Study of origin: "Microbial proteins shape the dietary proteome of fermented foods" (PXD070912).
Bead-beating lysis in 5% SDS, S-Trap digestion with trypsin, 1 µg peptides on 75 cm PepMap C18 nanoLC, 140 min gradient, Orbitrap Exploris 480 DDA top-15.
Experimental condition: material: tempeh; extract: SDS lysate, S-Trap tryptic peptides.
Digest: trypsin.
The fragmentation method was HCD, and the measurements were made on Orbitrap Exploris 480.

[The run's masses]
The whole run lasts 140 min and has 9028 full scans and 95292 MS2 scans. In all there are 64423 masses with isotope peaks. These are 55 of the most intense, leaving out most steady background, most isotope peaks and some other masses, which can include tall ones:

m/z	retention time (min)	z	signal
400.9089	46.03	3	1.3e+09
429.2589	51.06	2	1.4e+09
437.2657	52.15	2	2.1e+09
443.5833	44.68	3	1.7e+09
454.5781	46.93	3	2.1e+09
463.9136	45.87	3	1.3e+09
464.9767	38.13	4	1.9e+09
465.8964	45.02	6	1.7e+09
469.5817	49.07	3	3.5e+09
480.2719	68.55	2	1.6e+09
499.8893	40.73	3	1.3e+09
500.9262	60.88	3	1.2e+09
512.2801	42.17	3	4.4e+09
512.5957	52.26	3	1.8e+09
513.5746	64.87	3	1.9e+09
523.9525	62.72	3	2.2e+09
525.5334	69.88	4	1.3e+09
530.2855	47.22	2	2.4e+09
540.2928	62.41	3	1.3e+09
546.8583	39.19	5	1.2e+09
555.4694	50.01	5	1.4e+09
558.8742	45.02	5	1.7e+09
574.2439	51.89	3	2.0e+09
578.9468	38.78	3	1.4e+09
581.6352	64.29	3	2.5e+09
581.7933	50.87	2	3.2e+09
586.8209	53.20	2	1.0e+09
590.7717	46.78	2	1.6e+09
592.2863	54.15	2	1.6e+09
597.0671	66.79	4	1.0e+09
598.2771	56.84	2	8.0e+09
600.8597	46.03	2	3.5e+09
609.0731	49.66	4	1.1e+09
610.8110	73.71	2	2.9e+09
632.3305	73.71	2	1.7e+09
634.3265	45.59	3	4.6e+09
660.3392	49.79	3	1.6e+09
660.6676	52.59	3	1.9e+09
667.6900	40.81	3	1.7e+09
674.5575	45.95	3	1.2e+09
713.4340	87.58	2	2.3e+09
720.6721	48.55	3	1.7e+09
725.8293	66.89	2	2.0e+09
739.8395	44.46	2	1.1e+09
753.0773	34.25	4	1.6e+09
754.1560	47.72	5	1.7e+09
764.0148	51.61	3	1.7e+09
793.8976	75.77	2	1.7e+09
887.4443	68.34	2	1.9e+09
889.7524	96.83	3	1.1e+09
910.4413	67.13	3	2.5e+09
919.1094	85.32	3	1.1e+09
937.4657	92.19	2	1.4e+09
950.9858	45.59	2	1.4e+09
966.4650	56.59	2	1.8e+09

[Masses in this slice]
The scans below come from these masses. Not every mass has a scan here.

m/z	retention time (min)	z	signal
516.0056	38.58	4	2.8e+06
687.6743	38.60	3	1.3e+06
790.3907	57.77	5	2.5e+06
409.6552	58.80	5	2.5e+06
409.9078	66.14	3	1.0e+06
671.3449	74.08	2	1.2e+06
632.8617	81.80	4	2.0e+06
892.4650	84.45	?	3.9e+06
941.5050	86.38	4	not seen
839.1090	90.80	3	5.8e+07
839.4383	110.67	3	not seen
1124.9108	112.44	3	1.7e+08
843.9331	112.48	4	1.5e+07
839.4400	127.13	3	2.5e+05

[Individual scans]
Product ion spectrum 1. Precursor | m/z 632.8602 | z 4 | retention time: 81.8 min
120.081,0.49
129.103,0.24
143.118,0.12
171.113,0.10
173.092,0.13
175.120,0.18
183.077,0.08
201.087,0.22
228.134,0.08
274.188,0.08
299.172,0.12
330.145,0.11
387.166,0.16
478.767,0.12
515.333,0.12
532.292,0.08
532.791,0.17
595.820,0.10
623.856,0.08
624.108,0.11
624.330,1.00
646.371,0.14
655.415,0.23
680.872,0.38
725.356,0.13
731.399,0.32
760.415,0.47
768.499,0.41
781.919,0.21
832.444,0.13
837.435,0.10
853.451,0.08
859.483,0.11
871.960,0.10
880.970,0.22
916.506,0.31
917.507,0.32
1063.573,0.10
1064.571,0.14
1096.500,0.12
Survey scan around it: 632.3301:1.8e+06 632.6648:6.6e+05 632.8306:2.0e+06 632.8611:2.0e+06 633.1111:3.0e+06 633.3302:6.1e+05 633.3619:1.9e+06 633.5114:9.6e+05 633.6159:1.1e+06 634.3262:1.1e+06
Best hit: KLNLSVLPTTTIGSFPQTADLRR (99%)
Explained peaks:
120.081,0.49 (immonium F)
129.103,0.24 (none)
143.118,0.12 (internal IG-CO)
171.113,0.10 (internal IG)
173.092,0.13 (internal TA)
175.120,0.18 (y1)
183.077,0.08 (none)
201.087,0.22 (none)
228.134,0.08 (internal LN)
274.188,0.08 (none)
299.172,0.12 (none)
330.145,0.11 (none)
387.166,0.16 (none)
478.767,0.12 (y8^2)
515.333,0.12 (none)
532.292,0.08 (none)
532.791,0.17 (none)
595.820,0.10 (y10^2)
623.856,0.08 (none)
624.108,0.11 (none)
624.330,1.00 (y11^2)
646.371,0.14 (none)
655.415,0.23 (b6)
680.872,0.38 (y12^2)
725.356,0.13 (none)
731.399,0.32 (y13^2)
760.415,0.47 (none)
768.499,0.41 (b7)
781.919,0.21 (y14^2)
832.444,0.13 (y15^2)
837.435,0.10 (none)
853.451,0.08 (none)
859.483,0.11 (y7)
871.960,0.10 (y16-H2O^2)
880.970,0.22 (y16^2)
916.506,0.31 (none)
917.507,0.32 (none)
1063.573,0.10 (none)
1064.571,0.14 (none)
1096.500,0.12 (none)
Likely co-fragmented peptide: EAFGVNMQIVR [z=2] - 201.09 -> b2; 274.19 -> y2; 515.33 -> y4; 646.37 -> y5; 760.42 -> y6; 916.51 -> y8; 1063.57 -> y9

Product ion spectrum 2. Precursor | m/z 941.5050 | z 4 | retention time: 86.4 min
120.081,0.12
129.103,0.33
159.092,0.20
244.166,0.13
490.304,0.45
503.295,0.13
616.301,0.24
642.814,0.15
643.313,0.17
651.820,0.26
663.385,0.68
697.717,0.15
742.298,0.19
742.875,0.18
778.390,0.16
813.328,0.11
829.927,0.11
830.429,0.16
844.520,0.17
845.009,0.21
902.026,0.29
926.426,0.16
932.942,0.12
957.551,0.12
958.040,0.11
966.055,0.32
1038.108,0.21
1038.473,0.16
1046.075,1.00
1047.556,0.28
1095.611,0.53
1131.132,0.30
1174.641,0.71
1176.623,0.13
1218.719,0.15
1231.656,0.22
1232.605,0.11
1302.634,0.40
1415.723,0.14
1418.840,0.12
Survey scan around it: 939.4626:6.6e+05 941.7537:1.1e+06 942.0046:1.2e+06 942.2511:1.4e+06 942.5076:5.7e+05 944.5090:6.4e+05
Best hit: KFTLPENANTDAISAVC[Carbamidomethyl]QDGVLTVTVNKLPPPQPK (90%)
Explained peaks:
120.081,0.12 (immonium F)
129.103,0.33 (y1-H2O)
159.092,0.20 (none)
244.166,0.13 (y2)
490.304,0.45 (b4)
503.295,0.13 (none)
616.301,0.24 (b11^2)
642.814,0.15 (b12-H2O^2)
643.313,0.17 (b12-NH3^2)
651.820,0.26 (b12^2)
663.385,0.68 (y6)
697.717,0.15 (y19^3)
742.298,0.19 (none)
742.875,0.18 (b14-H2O^2)
778.390,0.16 (b15-H2O^2)
813.328,0.11 (none)
829.927,0.11 (none)
830.429,0.16 (none)
844.520,0.17 (y16^2)
845.009,0.21 (none)
902.026,0.29 (y17^2)
926.426,0.16 (none)
932.942,0.12 (none)
957.551,0.12 (y18-NH3^2)
958.040,0.11 (none)
966.055,0.32 (y18^2)
1038.108,0.21 (none)
1038.473,0.16 (none)
1046.075,1.00 (y19^2)
1047.556,0.28 (none)
1095.611,0.53 (y20^2)
1131.132,0.30 (y21^2)
1174.641,0.71 (y22^2)
1176.623,0.13 (none)
1218.719,0.15 (y11)
1231.656,0.22 (none)
1232.605,0.11 (none)
1302.634,0.40 (b12)
1415.723,0.14 (b13)
1418.840,0.12 (y13)

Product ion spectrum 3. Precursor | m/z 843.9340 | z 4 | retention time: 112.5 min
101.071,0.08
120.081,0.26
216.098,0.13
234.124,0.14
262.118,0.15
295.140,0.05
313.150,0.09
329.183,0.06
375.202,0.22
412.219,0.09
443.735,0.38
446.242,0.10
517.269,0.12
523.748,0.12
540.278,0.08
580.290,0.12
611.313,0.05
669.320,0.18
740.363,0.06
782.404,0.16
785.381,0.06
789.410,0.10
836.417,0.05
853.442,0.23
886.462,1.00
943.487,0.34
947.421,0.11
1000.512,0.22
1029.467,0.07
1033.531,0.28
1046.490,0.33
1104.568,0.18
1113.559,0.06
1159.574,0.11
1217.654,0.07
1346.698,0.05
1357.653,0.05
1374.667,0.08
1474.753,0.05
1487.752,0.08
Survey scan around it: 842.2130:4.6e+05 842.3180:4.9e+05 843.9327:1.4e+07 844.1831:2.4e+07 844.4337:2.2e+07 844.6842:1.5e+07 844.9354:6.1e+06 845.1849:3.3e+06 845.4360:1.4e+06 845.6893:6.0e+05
Best hit: NFLAGSQDNVISQIPSQVQELAFPGSAQAVEK (90%)
Explained peaks:
101.071,0.08 (immonium Q)
120.081,0.26 (immonium F)
216.098,0.13 (internal SQ)
234.124,0.14 (a2)
262.118,0.15 (b2)
295.140,0.05 (internal PSQ-H2O)
313.150,0.09 (internal PSQ)
329.183,0.06 (internal ISQ)
375.202,0.22 (b3)
412.219,0.09 (internal PSQV)
443.735,0.38 (y9^2)
446.242,0.10 (b4)
517.269,0.12 (y10^2)
523.748,0.12 (none)
540.278,0.08 (internal PSQVQ)
580.290,0.12 (none)
611.313,0.05 (none)
669.320,0.18 (internal PSQVQE)
740.363,0.06 (none)
782.404,0.16 (none)
785.381,0.06 (none)
789.410,0.10 (y8)
836.417,0.05 (none)
853.442,0.23 (none)
886.462,1.00 (y9)
943.487,0.34 (y18^2)
947.421,0.11 (b9)
1000.512,0.22 (none)
1029.467,0.07 (b10-NH3)
1033.531,0.28 (y10)
1046.490,0.33 (b10)
1104.568,0.18 (y11)
1113.559,0.06 (none)
1159.574,0.11 (b11)
1217.654,0.07 (y12)
1346.698,0.05 (y13)
1357.653,0.05 (none)
1374.667,0.08 (b13)
1474.753,0.05 (y14)
1487.752,0.08 (b14)

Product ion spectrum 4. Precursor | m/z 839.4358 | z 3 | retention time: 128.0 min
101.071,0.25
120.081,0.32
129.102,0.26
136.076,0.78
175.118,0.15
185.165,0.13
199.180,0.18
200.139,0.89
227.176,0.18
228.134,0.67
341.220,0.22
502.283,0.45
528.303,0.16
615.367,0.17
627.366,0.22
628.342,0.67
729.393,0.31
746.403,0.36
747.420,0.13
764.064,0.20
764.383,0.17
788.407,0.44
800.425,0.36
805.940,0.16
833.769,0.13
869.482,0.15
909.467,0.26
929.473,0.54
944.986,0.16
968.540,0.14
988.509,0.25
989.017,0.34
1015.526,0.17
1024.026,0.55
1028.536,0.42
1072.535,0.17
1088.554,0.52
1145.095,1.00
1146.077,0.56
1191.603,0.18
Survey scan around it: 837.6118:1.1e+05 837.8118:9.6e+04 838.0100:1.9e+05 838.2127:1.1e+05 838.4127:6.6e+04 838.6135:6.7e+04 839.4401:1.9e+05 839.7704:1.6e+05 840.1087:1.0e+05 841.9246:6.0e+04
Best hit: IITEAVGGQVVEQ[Deamidated]YVEATPVEAGR (60%); IITEAVGGQVVEQYVEATPVEAGR with an M+1 precursor (35%)
Explained peaks, taking the likeliest candidate:
101.071,0.25 (immonium Q)
120.081,0.32 (none)
129.102,0.26 (none)
136.076,0.78 (immonium Y)
175.118,0.15 (y1)
185.165,0.13 (none)
199.180,0.18 (a2)
200.139,0.89 (none)
227.176,0.18 (b2)
228.134,0.67 (internal AVG)
341.220,0.22 (none)
502.283,0.45 (none)
528.303,0.16 (b5)
615.367,0.17 (none)
627.366,0.22 (b6)
628.342,0.67 (y6)
729.393,0.31 (y7)
746.403,0.36 (none)
747.420,0.13 (none)
764.064,0.20 (none)
764.383,0.17 (none)
788.407,0.44 (none)
800.425,0.36 (y8)
805.940,0.16 (none)
833.769,0.13 (precursor-NH3^3)
869.482,0.15 (b9)
909.467,0.26 (none)
929.473,0.54 (y9)
944.986,0.16 (none)
968.540,0.14 (b10)
988.509,0.25 (none)
989.017,0.34 (none)
1015.526,0.17 (none)
1024.026,0.55 (none)
1028.536,0.42 (y10)
1072.535,0.17 (none)
1088.554,0.52 (none)
1145.095,1.00 (none)
1146.077,0.56 (none)
1191.603,0.18 (y11)

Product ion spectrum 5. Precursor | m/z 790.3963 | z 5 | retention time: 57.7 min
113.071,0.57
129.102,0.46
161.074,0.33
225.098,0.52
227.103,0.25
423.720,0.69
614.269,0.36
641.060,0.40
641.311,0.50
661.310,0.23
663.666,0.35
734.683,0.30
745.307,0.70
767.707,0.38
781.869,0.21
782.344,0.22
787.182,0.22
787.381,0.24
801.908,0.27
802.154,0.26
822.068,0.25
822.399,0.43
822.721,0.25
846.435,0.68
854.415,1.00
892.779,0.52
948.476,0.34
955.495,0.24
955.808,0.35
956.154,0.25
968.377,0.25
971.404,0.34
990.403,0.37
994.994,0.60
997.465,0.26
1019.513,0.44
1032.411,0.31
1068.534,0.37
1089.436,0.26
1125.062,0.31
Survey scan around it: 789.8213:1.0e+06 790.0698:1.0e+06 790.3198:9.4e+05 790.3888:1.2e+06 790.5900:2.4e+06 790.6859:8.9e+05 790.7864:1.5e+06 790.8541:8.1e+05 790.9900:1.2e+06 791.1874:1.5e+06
Best hit: SHNQFMPELSTPTKTPYPSTNIHDQHLPQQSSATK (90%)
Explained peaks:
113.071,0.57 (none)
129.102,0.46 (y1-H2O)
161.074,0.33 (none)
225.098,0.52 (b2)
227.103,0.25 (none)
423.720,0.69 (y8^2)
614.269,0.36 (b5)
641.060,0.40 (none)
641.311,0.50 (none)
661.310,0.23 (none)
663.666,0.35 (y18^3)
734.683,0.30 (none)
745.307,0.70 (b6)
767.707,0.38 (none)
781.869,0.21 (none)
782.344,0.22 (none)
787.182,0.22 (none)
787.381,0.24 (none)
801.908,0.27 (none)
802.154,0.26 (none)
822.068,0.25 (none)
822.399,0.43 (none)
822.721,0.25 (none)
846.435,0.68 (y8)
854.415,1.00 (none)
892.779,0.52 (y24^3)
948.476,0.34 (none)
955.495,0.24 (y26^3)
955.808,0.35 (none)
956.154,0.25 (none)
968.377,0.25 (none)
971.404,0.34 (b8)
990.403,0.37 (none)
994.994,0.60 (y18^2)
997.465,0.26 (none)
1019.513,0.44 (none)
1032.411,0.31 (none)
1068.534,0.37 (y29^3)
1089.436,0.26 (none)
1125.062,0.31 (y20^2)

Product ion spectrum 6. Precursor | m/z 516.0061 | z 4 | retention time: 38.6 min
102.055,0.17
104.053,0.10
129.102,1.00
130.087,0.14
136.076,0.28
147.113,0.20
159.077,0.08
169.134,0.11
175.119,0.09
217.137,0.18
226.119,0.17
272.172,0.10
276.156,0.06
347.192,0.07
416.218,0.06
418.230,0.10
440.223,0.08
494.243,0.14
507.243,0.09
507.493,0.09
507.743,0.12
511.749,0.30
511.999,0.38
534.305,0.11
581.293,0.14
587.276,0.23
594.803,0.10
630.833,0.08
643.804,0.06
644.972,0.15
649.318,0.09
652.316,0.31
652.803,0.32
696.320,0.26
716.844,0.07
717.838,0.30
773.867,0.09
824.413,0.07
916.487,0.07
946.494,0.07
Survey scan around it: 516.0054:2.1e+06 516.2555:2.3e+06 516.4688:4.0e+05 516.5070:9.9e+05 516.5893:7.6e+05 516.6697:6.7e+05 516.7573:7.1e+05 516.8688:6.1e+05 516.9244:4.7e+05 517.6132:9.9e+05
Best hit: KDATVNKMGEYKDYAAEK (99%)
Explained peaks:
102.055,0.17 (immonium E)
104.053,0.10 (immonium M)
129.102,1.00 (y1-H2O)
130.087,0.14 (y1-NH3)
136.076,0.28 (immonium Y)
147.113,0.20 (y1)
159.077,0.08 (none)
169.134,0.11 (none)
175.119,0.09 (none)
217.137,0.18 (none)
226.119,0.17 (b2-H2O)
272.172,0.10 (none)
276.156,0.06 (y2)
347.192,0.07 (y3)
416.218,0.06 (b4)
418.230,0.10 (y4)
440.223,0.08 (none)
494.243,0.14 (y8^2)
507.243,0.09 (none)
507.493,0.09 (none)
507.743,0.12 (none)
511.749,0.30 (precursor-NH3^4)
511.999,0.38 (precursor-NH3^4 13C)
534.305,0.11 (none)
581.293,0.14 (y5)
587.276,0.23 (y10^2)
594.803,0.10 (none)
630.833,0.08 (none)
643.804,0.06 (none)
644.972,0.15 (y17^3)
649.318,0.09 (none)
652.316,0.31 (none)
652.803,0.32 (y11^2)
696.320,0.26 (y6)
716.844,0.07 (y12^2)
717.838,0.30 (none)
773.867,0.09 (y13^2)
824.413,0.07 (y7)
916.487,0.07 (none)
946.494,0.07 (none)

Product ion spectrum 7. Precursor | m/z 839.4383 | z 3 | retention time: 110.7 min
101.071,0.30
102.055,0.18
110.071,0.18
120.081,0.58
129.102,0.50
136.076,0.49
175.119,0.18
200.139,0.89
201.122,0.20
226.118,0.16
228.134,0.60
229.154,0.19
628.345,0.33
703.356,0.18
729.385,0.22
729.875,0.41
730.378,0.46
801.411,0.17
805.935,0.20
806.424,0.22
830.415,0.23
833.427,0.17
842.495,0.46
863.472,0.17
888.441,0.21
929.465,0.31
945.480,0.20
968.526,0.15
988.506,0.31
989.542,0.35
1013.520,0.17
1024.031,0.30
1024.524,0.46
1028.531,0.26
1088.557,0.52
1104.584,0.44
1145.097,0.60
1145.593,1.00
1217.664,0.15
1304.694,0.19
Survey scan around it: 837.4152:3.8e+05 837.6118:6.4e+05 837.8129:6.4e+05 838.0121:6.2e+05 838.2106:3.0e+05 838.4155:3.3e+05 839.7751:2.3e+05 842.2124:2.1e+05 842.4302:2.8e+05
Best hit: IITEAVGGQVVEQ[Deamidated]YVEATPVEAGR (45%); IITEAVGGQVVEQYVEATPVEAGR with an M+1 precursor (35%); NILEASYDTKFEEINKVLFSR (10%)
Explained peaks, taking the likeliest candidate:
101.071,0.30 (immonium Q)
102.055,0.18 (immonium E)
110.071,0.18 (none)
120.081,0.58 (none)
129.102,0.50 (none)
136.076,0.49 (immonium Y)
175.119,0.18 (y1)
200.139,0.89 (none)
201.122,0.20 (none)
226.118,0.16 (none)
228.134,0.60 (none)
229.154,0.19 (none)
628.345,0.33 (y6)
703.356,0.18 (none)
729.385,0.22 (y7)
729.875,0.41 (none)
730.378,0.46 (none)
801.411,0.17 (none)
805.935,0.20 (none)
806.424,0.22 (none)
830.415,0.23 (none)
833.427,0.17 (precursor-H2O^3)
842.495,0.46 (none)
863.472,0.17 (none)
888.441,0.21 (y16^2)
929.465,0.31 (y9)
945.480,0.20 (none)
968.526,0.15 (b10)
988.506,0.31 (none)
989.542,0.35 (none)
1013.520,0.17 (none)
1024.031,0.30 (none)
1024.524,0.46 (none)
1028.531,0.26 (y10)
1088.557,0.52 (none)
1104.584,0.44 (none)
1145.097,0.60 (none)
1145.593,1.00 (none)
1217.664,0.15 (none)
1304.694,0.19 (none)

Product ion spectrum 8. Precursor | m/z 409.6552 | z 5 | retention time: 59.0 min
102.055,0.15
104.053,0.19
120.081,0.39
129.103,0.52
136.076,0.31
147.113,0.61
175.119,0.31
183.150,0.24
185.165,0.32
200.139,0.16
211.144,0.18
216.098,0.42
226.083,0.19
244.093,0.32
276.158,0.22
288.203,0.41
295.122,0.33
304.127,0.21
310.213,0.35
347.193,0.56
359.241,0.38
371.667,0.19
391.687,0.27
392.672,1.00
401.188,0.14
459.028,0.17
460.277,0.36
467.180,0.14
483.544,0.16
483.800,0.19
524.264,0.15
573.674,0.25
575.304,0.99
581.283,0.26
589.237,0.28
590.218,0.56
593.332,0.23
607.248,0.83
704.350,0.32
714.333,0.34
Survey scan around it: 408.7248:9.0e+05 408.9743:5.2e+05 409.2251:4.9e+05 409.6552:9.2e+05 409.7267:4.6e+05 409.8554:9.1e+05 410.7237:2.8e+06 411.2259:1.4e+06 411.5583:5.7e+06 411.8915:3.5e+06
Best hit: LVLSKNKPLVVQFQKFR (60%)
Explained peaks:
102.055,0.15 (none)
104.053,0.19 (none)
120.081,0.39 (immonium F)
129.103,0.52 (none)
136.076,0.31 (none)
147.113,0.61 (none)
175.119,0.31 (y1)
183.150,0.24 (none)
185.165,0.32 (a2)
200.139,0.16 (none)
211.144,0.18 (none)
216.098,0.42 (none)
226.083,0.19 (none)
244.093,0.32 (none)
276.158,0.22 (none)
288.203,0.41 (none)
295.122,0.33 (none)
304.127,0.21 (none)
310.213,0.35 (none)
347.193,0.56 (none)
359.241,0.38 (none)
371.667,0.19 (none)
391.687,0.27 (none)
392.672,1.00 (none)
401.188,0.14 (none)
459.028,0.17 (none)
460.277,0.36 (none)
467.180,0.14 (none)
483.544,0.16 (none)
483.800,0.19 (none)
524.264,0.15 (none)
573.674,0.25 (y14^3)
575.304,0.99 (none)
581.283,0.26 (none)
589.237,0.28 (none)
590.218,0.56 (none)
593.332,0.23 (none)
607.248,0.83 (none)
704.350,0.32 (none)
714.333,0.34 (none)

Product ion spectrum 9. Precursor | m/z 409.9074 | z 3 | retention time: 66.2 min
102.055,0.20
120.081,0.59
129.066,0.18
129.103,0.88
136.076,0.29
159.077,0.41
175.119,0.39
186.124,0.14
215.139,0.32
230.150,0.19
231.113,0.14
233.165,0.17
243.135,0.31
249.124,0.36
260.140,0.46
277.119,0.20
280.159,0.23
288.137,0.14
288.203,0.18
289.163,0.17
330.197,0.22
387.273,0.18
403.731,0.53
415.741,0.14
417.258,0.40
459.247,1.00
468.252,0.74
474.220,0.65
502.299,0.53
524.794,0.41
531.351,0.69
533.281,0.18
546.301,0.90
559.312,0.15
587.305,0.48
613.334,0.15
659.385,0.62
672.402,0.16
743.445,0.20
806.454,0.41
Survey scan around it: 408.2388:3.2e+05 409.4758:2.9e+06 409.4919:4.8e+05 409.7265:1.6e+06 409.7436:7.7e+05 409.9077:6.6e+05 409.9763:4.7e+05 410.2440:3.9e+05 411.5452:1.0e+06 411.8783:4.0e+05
Best hit: DAGKIAGLN[Deamidated]VLR (99%)
Explained peaks:
102.055,0.20 (none)
120.081,0.59 (none)
129.066,0.18 (none)
129.103,0.88 (none)
136.076,0.29 (none)
159.077,0.41 (a2)
175.119,0.39 (y1)
186.124,0.14 (none)
215.139,0.32 (none)
230.150,0.19 (none)
231.113,0.14 (none)
233.165,0.17 (none)
243.135,0.31 (b5^2)
249.124,0.36 (none)
260.140,0.46 (none)
277.119,0.20 (none)
280.159,0.23 (none)
288.137,0.14 (none)
288.203,0.18 (y2)
289.163,0.17 (none)
330.197,0.22 (none)
387.273,0.18 (y3)
403.731,0.53 (none)
415.741,0.14 (none)
417.258,0.40 (none)
459.247,1.00 (none)
468.252,0.74 (b5-NH3)
474.220,0.65 (none)
502.299,0.53 (y4)
524.794,0.41 (none)
531.351,0.69 (none)
533.281,0.18 (none)
546.301,0.90 (none)
559.312,0.15 (none)
587.305,0.48 (none)
613.334,0.15 (b7)
659.385,0.62 (none)
672.402,0.16 (y6)
743.445,0.20 (y7)
806.454,0.41 (none)

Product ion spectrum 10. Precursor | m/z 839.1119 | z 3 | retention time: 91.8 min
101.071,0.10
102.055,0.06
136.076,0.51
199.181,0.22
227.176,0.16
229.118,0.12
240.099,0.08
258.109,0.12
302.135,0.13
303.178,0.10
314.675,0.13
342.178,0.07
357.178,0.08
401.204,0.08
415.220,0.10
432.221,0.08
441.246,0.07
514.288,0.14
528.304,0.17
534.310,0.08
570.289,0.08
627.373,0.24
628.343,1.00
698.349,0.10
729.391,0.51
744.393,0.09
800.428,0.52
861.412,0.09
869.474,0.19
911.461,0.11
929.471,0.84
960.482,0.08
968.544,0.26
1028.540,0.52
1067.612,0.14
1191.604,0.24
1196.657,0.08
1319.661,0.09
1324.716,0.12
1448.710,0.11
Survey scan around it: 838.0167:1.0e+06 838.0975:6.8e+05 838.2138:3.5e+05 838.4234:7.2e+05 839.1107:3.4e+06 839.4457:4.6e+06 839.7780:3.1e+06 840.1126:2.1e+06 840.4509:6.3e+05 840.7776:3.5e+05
Best hit: IITEAVGGQVVEQYVEATPVEAGR (99%)
Explained peaks:
101.071,0.10 (immonium Q)
102.055,0.06 (immonium E)
136.076,0.51 (immonium Y)
199.181,0.22 (a2)
227.176,0.16 (b2)
229.118,0.12 (internal VE)
240.099,0.08 (internal EQ-H2O)
258.109,0.12 (internal EQ)
302.135,0.13 (internal TEA)
303.178,0.10 (y3)
314.675,0.13 (y6^2)
342.178,0.07 (internal VGGQ)
357.178,0.08 (internal VEQ)
401.204,0.08 (internal TEAV)
415.220,0.10 (internal ITEA)
432.221,0.08 (y4)
441.246,0.07 (none)
514.288,0.14 (none)
528.304,0.17 (b5)
534.310,0.08 (none)
570.289,0.08 (none)
627.373,0.24 (b6)
628.343,1.00 (y6)
698.349,0.10 (none)
729.391,0.51 (y7)
744.393,0.09 (none)
800.428,0.52 (y8)
861.412,0.09 (none)
869.474,0.19 (b9)
911.461,0.11 (y9-H2O)
929.471,0.84 (y9)
960.482,0.08 (none)
968.544,0.26 (b10)
1028.540,0.52 (y10)
1067.612,0.14 (b11)
1191.604,0.24 (y11)
1196.657,0.08 (b12)
1319.661,0.09 (y12)
1324.716,0.12 (b13)
1448.710,0.11 (y13)

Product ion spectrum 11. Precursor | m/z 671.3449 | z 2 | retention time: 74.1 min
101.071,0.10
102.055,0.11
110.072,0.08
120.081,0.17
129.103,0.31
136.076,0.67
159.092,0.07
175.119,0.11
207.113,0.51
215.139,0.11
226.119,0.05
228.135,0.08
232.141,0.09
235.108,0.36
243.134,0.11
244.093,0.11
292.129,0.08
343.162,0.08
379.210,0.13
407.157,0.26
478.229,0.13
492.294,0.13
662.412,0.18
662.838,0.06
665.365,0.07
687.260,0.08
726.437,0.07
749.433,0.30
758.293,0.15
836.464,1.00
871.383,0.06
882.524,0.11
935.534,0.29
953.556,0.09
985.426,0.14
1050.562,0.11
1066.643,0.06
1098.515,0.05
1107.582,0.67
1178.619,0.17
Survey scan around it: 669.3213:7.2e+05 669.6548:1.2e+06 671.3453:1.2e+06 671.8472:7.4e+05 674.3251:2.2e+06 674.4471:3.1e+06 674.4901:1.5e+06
Best hit: YAGDVSSGIIFGR (99%)
Explained peaks:
101.071,0.10 (none)
102.055,0.11 (none)
110.072,0.08 (none)
120.081,0.17 (immonium F)
129.103,0.31 (none)
136.076,0.67 (immonium Y)
159.092,0.07 (none)
175.119,0.11 (y1)
207.113,0.51 (a2)
215.139,0.11 (none)
226.119,0.05 (none)
228.135,0.08 (none)
232.141,0.09 (y2)
235.108,0.36 (b2)
243.134,0.11 (none)
244.093,0.11 (internal AGD)
292.129,0.08 (b3)
343.162,0.08 (internal AGDV)
379.210,0.13 (y3)
407.157,0.26 (b4)
478.229,0.13 (none)
492.294,0.13 (y4)
662.412,0.18 (none)
662.838,0.06 (precursor-NH3^2)
665.365,0.07 (none)
687.260,0.08 (none)
726.437,0.07 (none)
749.433,0.30 (y7)
758.293,0.15 (none)
836.464,1.00 (y8)
871.383,0.06 (none)
882.524,0.11 (none)
935.534,0.29 (y9)
953.556,0.09 (none)
985.426,0.14 (none)
1050.562,0.11 (y10)
1066.643,0.06 (none)
1098.515,0.05 (none)
1107.582,0.67 (y11)
1178.619,0.17 (y12)

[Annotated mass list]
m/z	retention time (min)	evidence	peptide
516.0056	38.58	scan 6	KDATVNKMGEYKDYAAEK
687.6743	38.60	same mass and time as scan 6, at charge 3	KDATVNKMGEYKDYAAEK
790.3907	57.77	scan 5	SHNQFMPELSTPTKTPYPSTNIHDQHLPQQSSATK
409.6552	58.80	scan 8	LVLSKNKPLVVQFQKFR (uncertain)
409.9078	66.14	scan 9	DAGKIAGLN[Deamidated]VLR
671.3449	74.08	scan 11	YAGDVSSGIIFGR
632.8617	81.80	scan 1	KLNLSVLPTTTIGSFPQTADLRR
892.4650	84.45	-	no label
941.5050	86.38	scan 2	KFTLPENANTDAISAVC[Carbamidomethyl]QDGVLTVTVNKLPPPQPK
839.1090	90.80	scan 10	IITEAVGGQVVEQYVEATPVEAGR
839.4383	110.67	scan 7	IITEAVGGQVVEQ[Deamidated]YVEATPVEAGR (uncertain)
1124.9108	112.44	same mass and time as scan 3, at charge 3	NFLAGSQDNVISQIPSQVQELAFPGSAQAVEK
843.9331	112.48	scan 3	NFLAGSQDNVISQIPSQVQELAFPGSAQAVEK
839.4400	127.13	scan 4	IITEAVGGQVVEQ[Deamidated]YVEATPVEAGR (modification uncertain)